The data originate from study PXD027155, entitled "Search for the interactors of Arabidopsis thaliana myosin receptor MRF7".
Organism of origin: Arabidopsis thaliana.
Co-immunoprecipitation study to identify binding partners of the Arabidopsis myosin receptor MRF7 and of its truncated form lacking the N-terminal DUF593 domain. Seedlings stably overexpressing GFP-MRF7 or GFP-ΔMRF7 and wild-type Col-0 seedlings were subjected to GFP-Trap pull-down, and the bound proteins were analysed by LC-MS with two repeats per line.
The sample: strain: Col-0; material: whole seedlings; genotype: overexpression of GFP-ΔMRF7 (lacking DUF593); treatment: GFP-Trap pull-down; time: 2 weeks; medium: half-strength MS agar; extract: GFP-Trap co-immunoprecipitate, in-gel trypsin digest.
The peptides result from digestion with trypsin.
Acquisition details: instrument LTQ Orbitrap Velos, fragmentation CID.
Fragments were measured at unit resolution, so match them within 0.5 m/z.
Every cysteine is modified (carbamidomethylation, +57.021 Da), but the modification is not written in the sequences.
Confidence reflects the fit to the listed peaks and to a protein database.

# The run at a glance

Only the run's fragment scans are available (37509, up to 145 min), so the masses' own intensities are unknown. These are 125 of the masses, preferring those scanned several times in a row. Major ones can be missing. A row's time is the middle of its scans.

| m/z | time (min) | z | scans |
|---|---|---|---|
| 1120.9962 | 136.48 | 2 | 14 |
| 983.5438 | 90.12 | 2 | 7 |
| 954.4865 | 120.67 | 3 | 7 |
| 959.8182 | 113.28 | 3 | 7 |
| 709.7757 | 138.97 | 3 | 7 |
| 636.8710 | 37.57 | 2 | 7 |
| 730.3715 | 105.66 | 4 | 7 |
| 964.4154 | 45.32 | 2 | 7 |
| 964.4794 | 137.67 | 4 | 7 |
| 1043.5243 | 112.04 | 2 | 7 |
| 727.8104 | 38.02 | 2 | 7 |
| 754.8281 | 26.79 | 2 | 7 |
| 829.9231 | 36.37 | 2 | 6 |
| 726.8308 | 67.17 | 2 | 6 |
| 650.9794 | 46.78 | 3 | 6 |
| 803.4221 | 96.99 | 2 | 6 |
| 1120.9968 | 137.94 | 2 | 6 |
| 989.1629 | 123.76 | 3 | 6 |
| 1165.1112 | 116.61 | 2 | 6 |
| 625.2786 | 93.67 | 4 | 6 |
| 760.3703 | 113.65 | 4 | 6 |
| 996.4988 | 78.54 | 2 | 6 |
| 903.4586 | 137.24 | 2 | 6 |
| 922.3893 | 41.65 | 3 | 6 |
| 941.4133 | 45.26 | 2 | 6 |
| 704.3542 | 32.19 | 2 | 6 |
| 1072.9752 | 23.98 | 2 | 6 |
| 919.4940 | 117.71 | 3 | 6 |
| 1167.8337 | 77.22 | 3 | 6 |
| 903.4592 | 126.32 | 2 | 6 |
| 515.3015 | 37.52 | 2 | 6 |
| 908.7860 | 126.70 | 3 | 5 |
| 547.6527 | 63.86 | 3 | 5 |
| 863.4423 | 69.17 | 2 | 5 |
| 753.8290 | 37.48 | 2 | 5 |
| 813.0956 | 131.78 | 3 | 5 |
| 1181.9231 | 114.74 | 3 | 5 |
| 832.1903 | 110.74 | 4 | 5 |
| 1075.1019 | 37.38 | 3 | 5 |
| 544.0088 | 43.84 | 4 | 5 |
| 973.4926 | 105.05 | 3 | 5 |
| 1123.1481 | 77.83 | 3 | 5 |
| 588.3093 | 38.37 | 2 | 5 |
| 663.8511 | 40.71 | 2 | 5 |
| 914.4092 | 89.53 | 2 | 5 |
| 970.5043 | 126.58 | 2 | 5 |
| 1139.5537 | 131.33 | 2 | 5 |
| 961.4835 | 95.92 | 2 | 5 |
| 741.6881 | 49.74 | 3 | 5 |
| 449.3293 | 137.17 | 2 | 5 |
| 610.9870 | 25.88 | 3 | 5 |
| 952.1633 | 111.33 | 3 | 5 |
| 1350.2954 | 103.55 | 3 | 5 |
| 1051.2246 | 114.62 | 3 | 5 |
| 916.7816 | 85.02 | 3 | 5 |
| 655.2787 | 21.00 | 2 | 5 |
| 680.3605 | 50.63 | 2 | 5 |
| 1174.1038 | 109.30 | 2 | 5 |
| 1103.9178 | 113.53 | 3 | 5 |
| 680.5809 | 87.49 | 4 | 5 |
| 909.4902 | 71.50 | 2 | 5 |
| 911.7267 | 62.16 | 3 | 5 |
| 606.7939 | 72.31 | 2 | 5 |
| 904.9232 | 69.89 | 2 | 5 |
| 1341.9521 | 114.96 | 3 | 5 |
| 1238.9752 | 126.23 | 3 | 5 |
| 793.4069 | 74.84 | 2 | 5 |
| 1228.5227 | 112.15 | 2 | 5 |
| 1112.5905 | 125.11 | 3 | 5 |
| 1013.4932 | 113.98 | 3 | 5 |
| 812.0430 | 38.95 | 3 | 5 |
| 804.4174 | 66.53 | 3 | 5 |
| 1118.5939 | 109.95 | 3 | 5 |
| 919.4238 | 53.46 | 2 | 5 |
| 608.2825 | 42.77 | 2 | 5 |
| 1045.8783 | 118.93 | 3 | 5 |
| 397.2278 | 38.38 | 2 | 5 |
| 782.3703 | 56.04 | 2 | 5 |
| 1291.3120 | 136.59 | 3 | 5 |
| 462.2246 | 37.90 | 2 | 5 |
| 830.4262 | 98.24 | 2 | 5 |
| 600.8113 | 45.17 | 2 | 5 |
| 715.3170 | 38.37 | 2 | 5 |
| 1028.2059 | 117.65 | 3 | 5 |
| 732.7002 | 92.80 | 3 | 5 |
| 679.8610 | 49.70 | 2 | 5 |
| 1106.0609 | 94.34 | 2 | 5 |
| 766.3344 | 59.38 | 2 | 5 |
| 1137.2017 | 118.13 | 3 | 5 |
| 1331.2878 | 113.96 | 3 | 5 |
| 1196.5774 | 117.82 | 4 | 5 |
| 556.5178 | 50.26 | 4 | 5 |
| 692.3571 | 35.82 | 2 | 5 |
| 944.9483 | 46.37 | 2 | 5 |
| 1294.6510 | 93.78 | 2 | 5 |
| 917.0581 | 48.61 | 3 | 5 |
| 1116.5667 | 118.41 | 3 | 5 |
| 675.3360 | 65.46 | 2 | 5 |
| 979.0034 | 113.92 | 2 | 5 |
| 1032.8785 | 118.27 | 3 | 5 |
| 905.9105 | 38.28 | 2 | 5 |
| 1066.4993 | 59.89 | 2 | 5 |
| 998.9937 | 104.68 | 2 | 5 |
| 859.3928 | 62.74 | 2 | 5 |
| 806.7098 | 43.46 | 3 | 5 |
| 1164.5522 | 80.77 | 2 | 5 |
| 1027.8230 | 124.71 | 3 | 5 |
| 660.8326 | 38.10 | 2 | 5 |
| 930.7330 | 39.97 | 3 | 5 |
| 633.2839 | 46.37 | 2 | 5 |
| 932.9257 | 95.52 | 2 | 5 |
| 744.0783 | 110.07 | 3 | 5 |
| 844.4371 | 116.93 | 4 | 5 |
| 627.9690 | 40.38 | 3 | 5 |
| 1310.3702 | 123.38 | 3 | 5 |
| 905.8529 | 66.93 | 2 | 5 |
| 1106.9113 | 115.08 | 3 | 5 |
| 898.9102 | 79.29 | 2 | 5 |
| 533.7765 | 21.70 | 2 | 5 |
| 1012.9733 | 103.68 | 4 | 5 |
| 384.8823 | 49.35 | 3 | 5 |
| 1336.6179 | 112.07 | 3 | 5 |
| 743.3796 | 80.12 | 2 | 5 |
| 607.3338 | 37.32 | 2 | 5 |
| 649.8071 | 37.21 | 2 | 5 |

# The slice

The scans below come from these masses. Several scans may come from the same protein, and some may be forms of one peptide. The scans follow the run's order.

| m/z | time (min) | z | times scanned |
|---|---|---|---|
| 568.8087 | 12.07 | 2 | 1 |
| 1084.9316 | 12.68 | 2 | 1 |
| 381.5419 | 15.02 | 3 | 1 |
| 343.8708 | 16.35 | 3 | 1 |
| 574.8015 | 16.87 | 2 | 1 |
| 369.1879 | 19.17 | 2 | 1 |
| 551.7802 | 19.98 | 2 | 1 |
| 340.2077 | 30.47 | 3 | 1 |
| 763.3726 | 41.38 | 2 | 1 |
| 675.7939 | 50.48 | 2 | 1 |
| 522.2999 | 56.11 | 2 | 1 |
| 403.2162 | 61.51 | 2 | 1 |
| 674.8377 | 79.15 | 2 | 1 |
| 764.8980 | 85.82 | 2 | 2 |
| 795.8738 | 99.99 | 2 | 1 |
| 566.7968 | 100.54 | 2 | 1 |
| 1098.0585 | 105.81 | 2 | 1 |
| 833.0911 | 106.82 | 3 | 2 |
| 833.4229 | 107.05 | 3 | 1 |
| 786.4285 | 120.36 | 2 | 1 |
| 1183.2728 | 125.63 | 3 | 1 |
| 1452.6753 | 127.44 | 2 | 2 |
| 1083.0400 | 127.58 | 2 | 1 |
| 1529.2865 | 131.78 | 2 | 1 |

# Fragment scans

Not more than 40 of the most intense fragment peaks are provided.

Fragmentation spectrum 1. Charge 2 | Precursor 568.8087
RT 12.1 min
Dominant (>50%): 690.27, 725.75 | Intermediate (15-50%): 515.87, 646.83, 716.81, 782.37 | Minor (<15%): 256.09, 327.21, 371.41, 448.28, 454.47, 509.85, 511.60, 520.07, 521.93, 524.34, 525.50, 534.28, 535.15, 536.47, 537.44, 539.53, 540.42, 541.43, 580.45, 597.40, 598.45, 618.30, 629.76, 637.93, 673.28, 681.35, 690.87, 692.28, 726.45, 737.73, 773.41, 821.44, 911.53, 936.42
Fragment ions:
  371.41 y(3)
  540.42 b(5)
  580.45 y(5)-NH3
  597.40 y(5)
  598.45 y(5) 13C
  725.75 y(6)
  911.53 y(8)
Likeliest peptide: PQGEKPEPVR 0.98
Source protein: Small ribosomal subunit protein uS19u (RPS15A, Q08112)

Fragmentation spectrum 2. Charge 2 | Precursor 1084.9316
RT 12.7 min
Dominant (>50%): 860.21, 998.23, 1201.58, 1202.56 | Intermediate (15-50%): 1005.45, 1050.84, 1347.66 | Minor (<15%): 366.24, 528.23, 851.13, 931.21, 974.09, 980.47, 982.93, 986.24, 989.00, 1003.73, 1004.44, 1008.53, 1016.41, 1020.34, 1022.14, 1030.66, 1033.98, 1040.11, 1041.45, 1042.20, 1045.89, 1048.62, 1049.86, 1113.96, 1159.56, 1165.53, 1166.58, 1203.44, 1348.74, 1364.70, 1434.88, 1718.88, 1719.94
Fragment ions: none made
Likeliest peptide: unassigned

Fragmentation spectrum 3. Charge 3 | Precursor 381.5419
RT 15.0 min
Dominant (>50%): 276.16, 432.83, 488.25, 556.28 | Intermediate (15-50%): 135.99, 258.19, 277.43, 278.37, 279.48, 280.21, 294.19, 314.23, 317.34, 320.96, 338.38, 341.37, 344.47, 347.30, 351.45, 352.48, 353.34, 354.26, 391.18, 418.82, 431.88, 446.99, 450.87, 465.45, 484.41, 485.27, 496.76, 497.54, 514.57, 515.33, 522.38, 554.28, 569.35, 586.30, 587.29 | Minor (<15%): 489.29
Fragment ions:
  258.19 y(2)-H2O
  276.16 y(2)
  294.19 y(5)(2+)
  450.87 y(8)(2+)
  485.27 b(4)
  488.25 y(4)
  489.29 y(4) 13C
  556.28 b(5)
  587.29 y(5)
Likeliest peptide: NKIEAVDPEK 0.99
Source protein: MLP-like protein 43 (MLP43, Q9SSK5)

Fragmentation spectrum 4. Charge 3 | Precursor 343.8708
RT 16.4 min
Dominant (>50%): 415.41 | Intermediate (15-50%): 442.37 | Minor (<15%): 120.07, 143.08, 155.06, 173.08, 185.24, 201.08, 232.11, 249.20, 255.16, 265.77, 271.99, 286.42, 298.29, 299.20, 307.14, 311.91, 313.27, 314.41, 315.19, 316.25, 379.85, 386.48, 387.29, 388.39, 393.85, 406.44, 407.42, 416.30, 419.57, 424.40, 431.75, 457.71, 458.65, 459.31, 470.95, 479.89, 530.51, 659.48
Fragment ions:
  173.08 a(2)
  201.08 b(2)
  265.77 y(5)(2+)
  271.99 b(3)
  379.85 y(7)(2+)
  415.41 y(8)(2+)
  442.37 b(9)(2+) or y(4)-NH3
  459.31 y(4)
  479.89 y(9)(2+)
  659.48 y(6)
Likeliest peptide: AEAVEAALKK 0.99
Source protein: 6-phosphogluconolactonase 3, chloroplastic (PGL3, Q84WW2)

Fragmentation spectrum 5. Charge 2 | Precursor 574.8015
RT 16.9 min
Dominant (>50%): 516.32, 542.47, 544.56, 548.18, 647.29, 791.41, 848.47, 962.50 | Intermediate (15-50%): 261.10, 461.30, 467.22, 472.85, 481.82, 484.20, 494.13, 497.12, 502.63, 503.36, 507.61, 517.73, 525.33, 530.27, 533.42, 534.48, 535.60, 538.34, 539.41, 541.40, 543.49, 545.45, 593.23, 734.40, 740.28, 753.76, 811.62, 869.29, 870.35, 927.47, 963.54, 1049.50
Fragment ions:
  261.10 y(3)
  461.30 y(5)
  481.82 y(11)(2+)
  484.20 b(6)-H2O
  525.33 y(12)(2+)
  530.27 y(6)-H2O
  548.18 y(6)
  647.29 y(7)
  734.40 y(8)
  791.41 y(9)
  848.47 y(10)
  927.47 b(11)-H2O
  962.50 y(11)
  963.54 y(11) 13C
  1049.50 y(12)
Likeliest peptide: VSNGGSVSSLGGK 0.99
Source protein: Alpha-L-fucosidase 2 (FUC95A, Q8L7W8)

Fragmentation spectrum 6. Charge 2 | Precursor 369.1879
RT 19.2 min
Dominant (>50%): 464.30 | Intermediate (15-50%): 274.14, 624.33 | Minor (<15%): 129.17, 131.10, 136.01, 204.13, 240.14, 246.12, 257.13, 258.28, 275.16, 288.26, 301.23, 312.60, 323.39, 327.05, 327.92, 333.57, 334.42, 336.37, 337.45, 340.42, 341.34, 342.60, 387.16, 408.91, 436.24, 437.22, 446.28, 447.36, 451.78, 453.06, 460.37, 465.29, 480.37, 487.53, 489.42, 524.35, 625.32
Fragment ions:
  129.17 y(1)-H2O
  136.01 imm Y
  204.13 y(2)
  246.12 a(3)
  257.13 b(3)-NH3
  274.14 b(3)
  301.23 y(3)
  437.22 b(4)
  446.28 y(4)-H2O
  464.30 y(4)
  465.29 y(4) 13C
Likeliest peptide: MAAYPGK 0.85
Source protein: Putative respiratory burst oxidase homolog protein G (RBOHG, Q9SW17)

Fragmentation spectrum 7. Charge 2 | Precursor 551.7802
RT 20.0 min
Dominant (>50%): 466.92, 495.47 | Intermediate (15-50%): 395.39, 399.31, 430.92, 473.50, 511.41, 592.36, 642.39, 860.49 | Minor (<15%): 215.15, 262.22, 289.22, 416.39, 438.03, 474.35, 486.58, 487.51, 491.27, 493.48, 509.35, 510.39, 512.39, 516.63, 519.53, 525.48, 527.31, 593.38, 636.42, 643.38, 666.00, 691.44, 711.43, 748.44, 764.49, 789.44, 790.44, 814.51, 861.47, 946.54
Fragment ions:
  289.22 y(2)
  466.92 y(9)(2+)
  491.27 y(4)
  495.47 y(10)(2+)
  511.41 b(6)
  592.36 y(5)
  593.38 y(5) 13C
  691.44 y(6)
  748.44 y(7)
  814.51 b(9)
Likeliest peptide: IGPSGVTSDNR 0.99
Source protein: Subtilisin-like protease SBT1.5 (SBT1.5, Q9LUM3)

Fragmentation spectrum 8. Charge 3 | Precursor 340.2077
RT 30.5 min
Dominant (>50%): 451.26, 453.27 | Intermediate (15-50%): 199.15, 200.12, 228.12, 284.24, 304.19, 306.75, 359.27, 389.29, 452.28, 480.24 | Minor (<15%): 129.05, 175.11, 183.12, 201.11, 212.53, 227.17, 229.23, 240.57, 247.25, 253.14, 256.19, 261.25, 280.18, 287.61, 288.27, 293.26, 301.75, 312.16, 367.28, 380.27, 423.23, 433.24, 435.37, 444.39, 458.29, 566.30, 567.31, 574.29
Fragment ions:
  240.57 y(5)(2+)
  253.14 y(2)
  284.24 y(6)(2+)
  389.29 y(8)(2+)
  423.23 y(4)
  435.37 b(4)-NH3
  453.27 y(9)(2+)
  480.24 y(5)
Likeliest peptide: IKPISGGIPH 0.99
Source protein: glucose-6-phosphate 1-epimerase (At5g66530, Q9FJY6)

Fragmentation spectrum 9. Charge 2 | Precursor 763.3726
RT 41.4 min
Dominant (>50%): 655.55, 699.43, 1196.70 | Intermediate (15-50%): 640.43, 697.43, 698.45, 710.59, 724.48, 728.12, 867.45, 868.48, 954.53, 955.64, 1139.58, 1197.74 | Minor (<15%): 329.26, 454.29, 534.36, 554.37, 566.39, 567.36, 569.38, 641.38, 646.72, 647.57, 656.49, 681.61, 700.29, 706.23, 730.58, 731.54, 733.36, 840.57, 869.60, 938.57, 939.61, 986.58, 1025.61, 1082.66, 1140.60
Fragment ions: none made
Likeliest peptide: unassigned

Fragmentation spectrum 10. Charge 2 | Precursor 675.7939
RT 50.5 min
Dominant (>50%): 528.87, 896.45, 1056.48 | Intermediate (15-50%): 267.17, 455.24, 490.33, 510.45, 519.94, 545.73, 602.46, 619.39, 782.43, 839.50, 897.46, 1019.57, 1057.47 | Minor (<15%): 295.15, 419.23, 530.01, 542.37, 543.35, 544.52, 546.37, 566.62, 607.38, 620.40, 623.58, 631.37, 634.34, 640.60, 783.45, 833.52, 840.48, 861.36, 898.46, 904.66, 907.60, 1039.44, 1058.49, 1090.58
Fragment ions:
  267.17 a(2)
  295.15 b(2)
  419.23 y(4)
  455.24 b(3)
  490.33 y(5)
  519.94 y(10)-H2O(2+)
  528.87 y(10)(2+)
  602.46 y(11)(2+)
  619.39 y(6)
  620.40 y(6) 13C
  782.43 y(7)
  783.45 y(7) 13C
  839.50 y(8)
  840.48 y(8) 13C
  861.36 b(7)
  896.45 y(9)
  897.46 y(9) 13C
  1039.44 y(10)-NH3
  1056.48 y(10)
  1057.47 y(10) 13C
Likeliest peptide: FFCGGYEATNGK 0.99
Source protein: Subtilisin-like protease SBT1.5 (SBT1.5, Q9LUM3)

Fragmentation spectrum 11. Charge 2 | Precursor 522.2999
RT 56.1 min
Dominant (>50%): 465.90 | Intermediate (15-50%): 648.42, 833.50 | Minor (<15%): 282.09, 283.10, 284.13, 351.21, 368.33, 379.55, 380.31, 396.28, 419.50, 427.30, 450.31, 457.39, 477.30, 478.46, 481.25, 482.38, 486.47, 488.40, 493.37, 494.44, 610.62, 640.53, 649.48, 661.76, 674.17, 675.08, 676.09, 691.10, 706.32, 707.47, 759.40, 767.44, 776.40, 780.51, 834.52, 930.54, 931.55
Fragment ions:
  351.21 y(3)
  396.28 b(4)
  450.31 y(4)
  465.90 y(9)(2+)
  493.37 b(5)
  648.42 y(6)
  649.48 y(6) 13C
  759.40 y(7)-NH3
  776.40 y(7)
  833.50 y(8)
  834.52 y(8) 13C
  930.54 y(9)
  931.55 y(9) 13C
Likeliest peptide: LPGQPTVGFK 0.99
Source protein: Serine carboxypeptidase-like 42 (SCPL42, Q9FH05)

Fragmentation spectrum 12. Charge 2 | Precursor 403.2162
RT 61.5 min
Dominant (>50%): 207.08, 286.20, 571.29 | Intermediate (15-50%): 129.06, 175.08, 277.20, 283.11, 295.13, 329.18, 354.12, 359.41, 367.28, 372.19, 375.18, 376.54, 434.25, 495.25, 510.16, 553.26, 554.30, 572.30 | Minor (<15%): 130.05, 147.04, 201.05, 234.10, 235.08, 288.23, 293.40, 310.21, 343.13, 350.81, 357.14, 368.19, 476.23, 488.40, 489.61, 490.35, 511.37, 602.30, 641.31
Fragment ions:
  129.06 y(1)-H2O
  147.04 y(1)
  207.08 a(2)
  234.10 y(2)
  235.08 b(2)
  286.20 y(5)(2+)
  354.12 b(3)-H2O
  372.19 b(3)
  434.25 y(4)
  571.29 y(5)
  641.31 b(6)-H2O
Likeliest peptide: SFHTVSK 0.99
Source protein: Glutamate--glyoxylate aminotransferase 1 (GGAT1, Q9LR30) (or a close relative)

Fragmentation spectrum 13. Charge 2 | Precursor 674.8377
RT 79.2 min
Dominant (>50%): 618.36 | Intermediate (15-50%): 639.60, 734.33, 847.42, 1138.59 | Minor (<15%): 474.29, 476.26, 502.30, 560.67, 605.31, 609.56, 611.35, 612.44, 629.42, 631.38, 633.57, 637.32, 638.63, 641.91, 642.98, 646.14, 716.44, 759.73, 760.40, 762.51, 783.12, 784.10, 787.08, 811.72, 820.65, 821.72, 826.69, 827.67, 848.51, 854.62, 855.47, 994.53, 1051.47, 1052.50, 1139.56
Fragment ions:
  474.29 a(5)
  476.26 y(4)
  502.30 b(5)
  605.31 y(5)
  618.36 y(11)(2+)
  716.44 a(7)
  734.33 y(6)
  847.42 y(7)
  848.51 y(7) 13C
  994.53 y(8)
  1051.47 y(9)
  1052.50 y(9) 13C
  1138.59 y(10)
  1139.56 y(10) 13C
Likeliest peptide: LPSGFIEEAEEK 0.99
Source protein: UDP-glycosyltransferase 74C1 (UGT74C1, Q9SKC1)

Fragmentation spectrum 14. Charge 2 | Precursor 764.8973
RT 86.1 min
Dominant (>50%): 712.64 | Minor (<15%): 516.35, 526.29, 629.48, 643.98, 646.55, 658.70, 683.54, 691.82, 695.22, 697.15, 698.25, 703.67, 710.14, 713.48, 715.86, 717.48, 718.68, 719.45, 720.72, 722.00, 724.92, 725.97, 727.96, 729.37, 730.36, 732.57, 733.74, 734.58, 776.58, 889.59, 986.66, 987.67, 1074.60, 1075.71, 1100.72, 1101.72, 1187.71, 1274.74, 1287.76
Fragment ions:
  629.48 y(5)-NH3
  646.55 y(5)
  713.48 b(7)
  717.48 y(6)
  1074.60 y(10)
  1075.71 y(10) 13C
Likeliest peptide: LQNVSGNVAGDWIR 0.90
Source protein: Putative 3'(2'),5'-bisphosphate nucleotidase, mitochondrial (At4g05090, Q9M0Y6)

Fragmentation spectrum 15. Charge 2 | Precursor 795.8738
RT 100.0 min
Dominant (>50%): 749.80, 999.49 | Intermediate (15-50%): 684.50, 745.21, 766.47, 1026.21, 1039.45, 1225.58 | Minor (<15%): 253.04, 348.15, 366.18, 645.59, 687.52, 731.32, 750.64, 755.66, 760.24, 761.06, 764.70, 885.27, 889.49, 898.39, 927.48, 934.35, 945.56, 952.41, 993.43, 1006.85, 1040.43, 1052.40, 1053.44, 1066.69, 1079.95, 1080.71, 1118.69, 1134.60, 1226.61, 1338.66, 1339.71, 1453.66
Fragment ions:
  253.04 b(2)
  348.15 b(3)-H2O
  366.18 b(3)
  766.47 y(7)
  934.35 y(8)-H2O
  952.41 y(8)
  1039.45 y(9)
  1040.43 y(9) 13C
  1225.58 y(10)
  1226.61 y(10) 13C
  1338.66 y(11)
  1339.71 y(11) 13C
  1453.66 y(12)
Likeliest peptide: HDIWSWSFENAAK 0.99
Source protein: Lectin-like protein At3g16530 (At3g16530, Q9LK72)

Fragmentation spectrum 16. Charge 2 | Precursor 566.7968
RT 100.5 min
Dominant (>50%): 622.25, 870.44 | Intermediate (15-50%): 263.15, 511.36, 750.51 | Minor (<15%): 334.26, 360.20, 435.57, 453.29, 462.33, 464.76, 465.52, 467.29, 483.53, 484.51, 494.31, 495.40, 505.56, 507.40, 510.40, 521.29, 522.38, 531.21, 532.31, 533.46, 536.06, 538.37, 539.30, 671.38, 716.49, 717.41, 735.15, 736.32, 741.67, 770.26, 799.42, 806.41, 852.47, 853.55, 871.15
Fragment ions:
  263.15 y(2)
  334.26 y(3)
  462.33 y(4)
  494.31 b(5)-NH3
  511.36 b(5)
  622.25 y(5)
  671.38 b(6)
  799.42 b(7)
  806.41 y(7)
  852.47 b(8)-H2O
  853.55 b(8)-NH3
  870.44 b(8)
Likeliest peptide: QVVALCQAPF 0.99
Source protein: Glutamate--glyoxylate aminotransferase 1 (GGAT1, Q9LR30)

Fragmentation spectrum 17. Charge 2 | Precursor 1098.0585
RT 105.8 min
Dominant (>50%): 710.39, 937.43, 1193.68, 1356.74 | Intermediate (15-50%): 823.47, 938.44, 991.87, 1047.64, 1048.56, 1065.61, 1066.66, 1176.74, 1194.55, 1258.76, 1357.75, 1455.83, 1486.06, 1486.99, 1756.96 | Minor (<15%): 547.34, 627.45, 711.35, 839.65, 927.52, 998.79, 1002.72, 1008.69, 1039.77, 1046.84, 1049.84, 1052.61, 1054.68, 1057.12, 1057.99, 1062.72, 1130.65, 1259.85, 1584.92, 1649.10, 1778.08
Fragment ions:
  547.34 y(4)
  710.39 y(5)
  711.35 y(5) 13C
  823.47 y(6)
  839.65 b(8)
  937.43 y(7)
  938.44 y(7) 13C
  1002.72 b(9)
  1047.64 y(8)-H2O
  1065.61 y(8)
  1066.66 y(8) 13C
  1130.65 b(10)
  1176.74 y(9)-NH3
  1193.68 y(9)
  1194.55 y(9) 13C
  1258.76 b(11)
  1259.85 b(11) 13C
  1356.74 y(10)
  1357.75 y(10) 13C
  1455.83 y(11)
  1486.06 b(13)
  1486.99 b(13) 13C
  1584.92 y(12)
  1649.10 b(14)
  1756.96 y(14)
Likeliest peptide: LVLLGDEVYQQNIYQDER 0.99
Source protein: Glutamate--glyoxylate aminotransferase 1 (GGAT1, Q9LR30) (or a close relative)

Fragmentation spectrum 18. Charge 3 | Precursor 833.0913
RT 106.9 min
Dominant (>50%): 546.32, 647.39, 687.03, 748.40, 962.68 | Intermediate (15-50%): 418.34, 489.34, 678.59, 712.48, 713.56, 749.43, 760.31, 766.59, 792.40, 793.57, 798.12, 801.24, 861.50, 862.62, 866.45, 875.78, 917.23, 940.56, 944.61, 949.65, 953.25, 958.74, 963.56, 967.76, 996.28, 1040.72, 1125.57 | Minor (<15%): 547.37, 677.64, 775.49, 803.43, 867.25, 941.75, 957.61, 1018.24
Fragment ions:
  418.34 y(3)
  489.34 y(4)
  546.32 y(5)
  547.37 y(5) 13C
  647.39 y(6)
  687.03 b(13)(2+)
  748.40 y(7)
  749.43 y(7) 13C
  775.49 b(8)-H2O
  793.57 b(8)
  861.50 y(8)
  862.62 y(8) 13C
  875.78 b(16)(2+)
  917.23 b(17)-H2O(2+)
  940.56 b(9)
  941.75 b(9) 13C
  953.25 y(17)(2+)
  962.68 y(9)
  963.56 y(9) 13C
  967.76 b(18)-H2O(2+)
  996.28 b(19)-H2O(2+)
  1040.72 b(20)(2+)
  1125.57 y(10)
Likeliest peptide: HALGTITVFNGNFYTLTTGANER 0.99
Source protein: PsbP-like protein 1, chloroplastic (PPL1, P82538)

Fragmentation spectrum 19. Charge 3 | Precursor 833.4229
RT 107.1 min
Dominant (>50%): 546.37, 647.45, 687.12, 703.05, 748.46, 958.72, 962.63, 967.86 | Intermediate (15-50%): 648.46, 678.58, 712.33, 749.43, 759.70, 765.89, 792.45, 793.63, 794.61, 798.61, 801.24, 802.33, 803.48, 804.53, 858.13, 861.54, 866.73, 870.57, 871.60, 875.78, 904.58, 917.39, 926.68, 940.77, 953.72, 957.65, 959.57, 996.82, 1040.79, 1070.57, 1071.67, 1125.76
Relative to scan 18, this peptide measures about 0.99 Da heavier. Recurring here: that scan's b(9), y(5), y(6), y(7), y(8), y(9), y(10) and y(17)(2+).
Fragment ions:
  546.37 y(5)
  647.45 y(6)
  648.46 y(6) 13C
  678.58 b(13)-H2O(2+)
  748.46 y(7)
  749.43 y(7) 13C
  793.63 b(8)
  794.61 b(8) 13C
  861.54 y(8)
  926.68 b(17)(2+)
  940.77 b(9)
  953.72 y(17)(2+)
  962.63 y(9)
  996.82 b(19)-H2O(2+)
  1125.76 y(10)
Likeliest peptide: HALGTITVFN(deam)GNFYTLTTGANER 0.55; else HALGTITVFNGNFYTLTTGANER via the M+1 peak 0.20; else HALGTITVFNGN(deam)FYTLTTGANER 0.10
Source protein: PsbP-like protein 1, chloroplastic (PPL1, P82538)

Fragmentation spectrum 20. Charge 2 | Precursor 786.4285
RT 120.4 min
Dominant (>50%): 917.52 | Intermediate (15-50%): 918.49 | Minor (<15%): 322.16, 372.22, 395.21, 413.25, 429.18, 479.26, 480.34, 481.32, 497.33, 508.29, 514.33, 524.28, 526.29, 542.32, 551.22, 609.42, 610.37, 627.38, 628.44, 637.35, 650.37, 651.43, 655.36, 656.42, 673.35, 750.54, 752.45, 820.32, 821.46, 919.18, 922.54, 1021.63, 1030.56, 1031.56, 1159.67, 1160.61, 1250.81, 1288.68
Fragment ions:
  322.16 y(2)
  395.21 b(4)-H2O
  514.33 a(5)
  524.28 b(5)-H2O
  542.32 b(5)
  551.22 y(4)
  627.38 a(6)
  637.35 b(6)-H2O
  650.37 y(5)
  651.43 y(5) 13C
  655.36 b(6)
  656.42 b(6) 13C
  752.45 b(7)
  820.32 y(7)
  821.46 y(7) 13C
  917.52 y(8)
  918.49 y(8) 13C
  922.54 b(9)
  1021.63 b(10)
  1030.56 y(9)
  1031.56 y(9) 13C
  1159.67 y(10)
  1160.61 y(10) 13C
Likeliest peptide: LGIEEIPGIVNDFR 0.99
Source protein: 12-oxophytodienoate reductase 1 (OPR1, Q8LAH7)

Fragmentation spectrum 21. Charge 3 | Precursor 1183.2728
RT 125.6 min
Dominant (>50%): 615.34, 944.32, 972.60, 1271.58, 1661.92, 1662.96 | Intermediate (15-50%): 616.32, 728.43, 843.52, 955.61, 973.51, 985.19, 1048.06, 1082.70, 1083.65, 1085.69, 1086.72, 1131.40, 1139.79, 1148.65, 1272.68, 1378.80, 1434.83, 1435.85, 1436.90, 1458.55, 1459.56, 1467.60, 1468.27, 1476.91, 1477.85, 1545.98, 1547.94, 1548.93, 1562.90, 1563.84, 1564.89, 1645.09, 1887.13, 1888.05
Fragment ions:
  615.34 y(5)
  616.32 y(5) 13C
  728.43 y(6)
  843.52 y(7)
  944.32 y(16)(2+) or b(17)(2+)
  955.61 y(8)-NH3
  972.60 y(8)
  973.51 y(8) 13C
  1085.69 y(9)
  1086.72 y(9) 13C
  1271.58 y(11)
  1272.68 y(11) 13C
  1434.83 y(12)
  1435.85 y(12) 13C
  1458.55 b(26)-H2O(2+)
  1467.60 b(26)(2+)
  1476.91 b(13)
  1477.85 b(13) 13C
  1547.94 b(14)
  1548.93 b(14) 13C
  1562.90 y(13)
  1563.84 y(13) 13C
  1645.09 b(29)(2+)
  1661.92 y(14) or b(15)
  1887.13 y(16) or b(17)
Likeliest peptide: FKELVDDLAM(ox)QAVANPQVQYVSIEDIPEEIK 0.90
Source protein: Polyprotein of EF-Ts, chloroplastic (PETs, Q9SZD6)

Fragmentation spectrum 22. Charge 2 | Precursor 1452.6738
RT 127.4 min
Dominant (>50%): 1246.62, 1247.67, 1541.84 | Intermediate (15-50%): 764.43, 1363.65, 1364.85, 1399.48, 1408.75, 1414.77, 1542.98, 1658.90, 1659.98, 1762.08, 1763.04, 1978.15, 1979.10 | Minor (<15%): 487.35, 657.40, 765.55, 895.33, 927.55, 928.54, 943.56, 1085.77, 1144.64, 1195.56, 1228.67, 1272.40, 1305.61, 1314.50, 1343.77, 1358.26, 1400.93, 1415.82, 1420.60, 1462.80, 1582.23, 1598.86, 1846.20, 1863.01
Fragment ions:
  764.43 y(7)
  765.55 y(7) 13C
  927.55 y(8)
  928.54 y(8) 13C
  943.56 b(7)
  1228.67 b(10)-H2O
  1246.62 b(10)
  1247.67 b(10) 13C
  1314.50 b(22)(2+)
  1343.77 b(11)
  1363.65 y(12)
  1399.48 b(24)-H2O(2+)
  1414.77 a(12)
  1462.80 y(13)
  1541.84 b(13)
  1542.98 b(13) 13C
  1598.86 b(14)
  1658.90 y(15)
  1659.98 y(15) 13C
  1762.08 b(15)
  1763.04 b(15) 13C
  1863.01 b(16)
  1978.15 b(17)
  1979.10 b(17) 13C
Likeliest peptide: YDRPTFYTSDPVVGYTDYPFLESTA 0.90
Source protein: 12-oxophytodienoate reductase 1 (OPR1, Q8LAH7)

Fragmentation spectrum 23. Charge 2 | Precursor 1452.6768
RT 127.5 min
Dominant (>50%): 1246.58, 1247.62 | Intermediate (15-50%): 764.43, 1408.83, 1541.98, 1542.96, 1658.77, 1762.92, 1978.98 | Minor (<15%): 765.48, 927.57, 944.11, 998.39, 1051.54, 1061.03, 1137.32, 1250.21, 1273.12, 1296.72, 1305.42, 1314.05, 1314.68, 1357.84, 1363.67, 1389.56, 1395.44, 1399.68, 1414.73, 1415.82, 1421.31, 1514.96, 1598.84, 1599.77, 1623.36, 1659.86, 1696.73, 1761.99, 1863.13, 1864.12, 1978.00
The same precursor as scan 22 and at about the same time. Recurring here: scan 22's b(14), b(15), b(16), b(17), y(7), y(8), y(12) and y(15).
Fragment ions:
  764.43 y(7)
  765.48 y(7) 13C
  927.57 y(8)
  1246.58 b(10)
  1247.62 b(10) 13C
  1357.84 b(23)(2+)
  1363.67 y(12)
  1414.73 a(12)
  1541.98 b(13)
  1598.84 b(14)
  1599.77 b(14) 13C
  1658.77 y(15)
  1659.86 y(15) 13C
  1761.99 b(15)
  1863.13 b(16)
  1978.00 b(17)
Likeliest peptide: YDRPTFYTSDPVVGYTDYPFLESTA 0.90
Source protein: 12-oxophytodienoate reductase 1 (OPR1, Q8LAH7)

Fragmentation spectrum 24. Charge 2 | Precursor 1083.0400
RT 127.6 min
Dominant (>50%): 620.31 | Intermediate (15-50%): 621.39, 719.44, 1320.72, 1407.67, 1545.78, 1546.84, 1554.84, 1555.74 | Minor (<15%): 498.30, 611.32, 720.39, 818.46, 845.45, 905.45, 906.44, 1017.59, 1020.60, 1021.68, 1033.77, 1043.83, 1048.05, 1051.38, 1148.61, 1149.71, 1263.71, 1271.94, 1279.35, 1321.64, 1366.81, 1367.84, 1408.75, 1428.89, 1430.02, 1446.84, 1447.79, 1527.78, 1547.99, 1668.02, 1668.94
Fragment ions:
  498.30 b(4)
  611.32 b(5)
  620.31 y(6)
  621.39 y(6) 13C
  719.44 y(7)
  720.39 y(7) 13C
  818.46 y(8)
  845.45 b(7)
  905.45 y(9)
  906.44 y(9) 13C
  1017.59 b(9)
  1020.60 y(10)
  1021.68 y(10) 13C
  1148.61 y(11)
  1149.71 y(11) 13C
  1263.71 y(12)
  1320.72 y(13)
  1321.64 y(13) 13C
  1407.67 y(14)
  1408.75 y(14) 13C
  1446.84 b(13)
  1447.79 b(13) 13C
  1527.78 b(14)-H2O
  1545.78 b(14)
  1546.84 b(14) 13C
  1554.84 y(15)
  1555.74 y(15) 13C
  1668.02 y(16)
  1668.94 y(16) 13C
Likeliest peptide: TPIWIFSGDQDSVVPFGGSR 0.99
Source protein: Serine carboxypeptidase-like 42 (SCPL42, Q9FH05)

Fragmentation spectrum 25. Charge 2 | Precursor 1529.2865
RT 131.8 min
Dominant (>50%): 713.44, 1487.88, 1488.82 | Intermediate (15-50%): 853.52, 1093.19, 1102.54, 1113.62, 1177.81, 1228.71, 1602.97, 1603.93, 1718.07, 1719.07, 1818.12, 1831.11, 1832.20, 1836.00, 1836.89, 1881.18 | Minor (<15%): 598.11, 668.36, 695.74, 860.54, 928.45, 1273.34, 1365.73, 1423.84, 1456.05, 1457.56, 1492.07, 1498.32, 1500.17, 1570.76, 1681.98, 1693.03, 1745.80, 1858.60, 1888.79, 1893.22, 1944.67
Fragment ions:
  713.44 y(7)
  853.52 b(8)-NH3
  860.54 y(8)
  1177.81 y(11)
  1456.05 b(13)
  1487.88 y(14)
  1488.82 y(14) 13C
  1570.76 b(14)
  1602.97 y(15)
  1718.07 y(16)
  1831.11 y(17)
  1881.18 b(17)
Likeliest peptide: QVVALCQAPFLLDDPNVGM(ox)LFPADAIAR 0.90
Source protein: Glutamate--glyoxylate aminotransferase 1 (GGAT1, Q9LR30)

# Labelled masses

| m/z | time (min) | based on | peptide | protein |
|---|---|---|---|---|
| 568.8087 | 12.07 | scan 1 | PQGEKPEPVR | RPS15A |
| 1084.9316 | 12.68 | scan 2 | unlabelled | - |
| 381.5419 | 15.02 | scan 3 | NKIEAVDPEK | MLP43 |
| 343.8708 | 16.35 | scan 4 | AEAVEAALKK | PGL3 |
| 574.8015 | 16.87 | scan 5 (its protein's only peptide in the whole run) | VSNGGSVSSLGGK | FUC95A (rests on one peptide) |
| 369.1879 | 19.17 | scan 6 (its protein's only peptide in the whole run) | MAAYPGK | RBOHG (rests on one peptide) |
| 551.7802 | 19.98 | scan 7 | IGPSGVTSDNR | SBT1.5 |
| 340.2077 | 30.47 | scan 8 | IKPISGGIPH | glucose-6-phosphate 1-epimerase (Q9FJY6) |
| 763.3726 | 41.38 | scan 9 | unlabelled | - |
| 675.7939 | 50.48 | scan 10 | FFCGGYEATNGK | SBT1.5 |
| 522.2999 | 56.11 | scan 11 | LPGQPTVGFK | SCPL42 |
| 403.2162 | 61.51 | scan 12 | SFHTVSK | GGAT1 (or a close relative) |
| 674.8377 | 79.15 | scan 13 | LPSGFIEEAEEK | UGT74C1 |
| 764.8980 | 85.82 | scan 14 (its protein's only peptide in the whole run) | LQNVSGNVAGDWIR | At4g05090 (rests on one peptide) |
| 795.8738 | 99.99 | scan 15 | HDIWSWSFENAAK | At3g16530 |
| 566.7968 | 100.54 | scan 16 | QVVALCQAPF | GGAT1 |
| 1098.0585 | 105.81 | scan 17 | LVLLGDEVYQQNIYQDER | GGAT1 (or a close relative) |
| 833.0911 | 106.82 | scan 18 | HALGTITVFNGNFYTLTTGANER | PPL1 |
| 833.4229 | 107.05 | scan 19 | HALGTITVFN(deam)GNFYTLTTGANER (modification uncertain) | PPL1 |
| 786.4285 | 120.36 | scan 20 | LGIEEIPGIVNDFR | OPR1 |
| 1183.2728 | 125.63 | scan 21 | FKELVDDLAM(ox)QAVANPQVQYVSIEDIPEEIK | PETs |
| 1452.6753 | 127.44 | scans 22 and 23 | YDRPTFYTSDPVVGYTDYPFLESTA | OPR1 |
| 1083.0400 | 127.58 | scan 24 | TPIWIFSGDQDSVVPFGGSR | SCPL42 |
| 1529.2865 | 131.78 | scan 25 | QVVALCQAPFLLDDPNVGM(ox)LFPADAIAR | GGAT1 |

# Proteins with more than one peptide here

- Scans 7 and 10: 2 peptides of Subtilisin-like protease SBT1.5 (SBT1.5, Q9LUM3). These scans cover residues 183-194 and 528-538 of its 775 residues.
- Scans 11 and 24: 2 peptides of Serine carboxypeptidase-like 42 (SCPL42, Q9FH05). These scans cover residues 36-45 and 373-392 of its 473 residues.
- Scans 12, 16, 17 and 25: 4 peptides of Glutamate--glyoxylate aminotransferase 1 (GGAT1, Q9LR30). These scans cover residues 61-88, 244-261 and 285-291 of its 481 residues. 2 of the peptides could also come from a close relative.
- Scans 20, 22 and 23: 2 peptides of 12-oxophytodienoate reductase 1 (OPR1, Q8LAH7). These scans cover residues 153-166 and 348-372 of its 372 residues.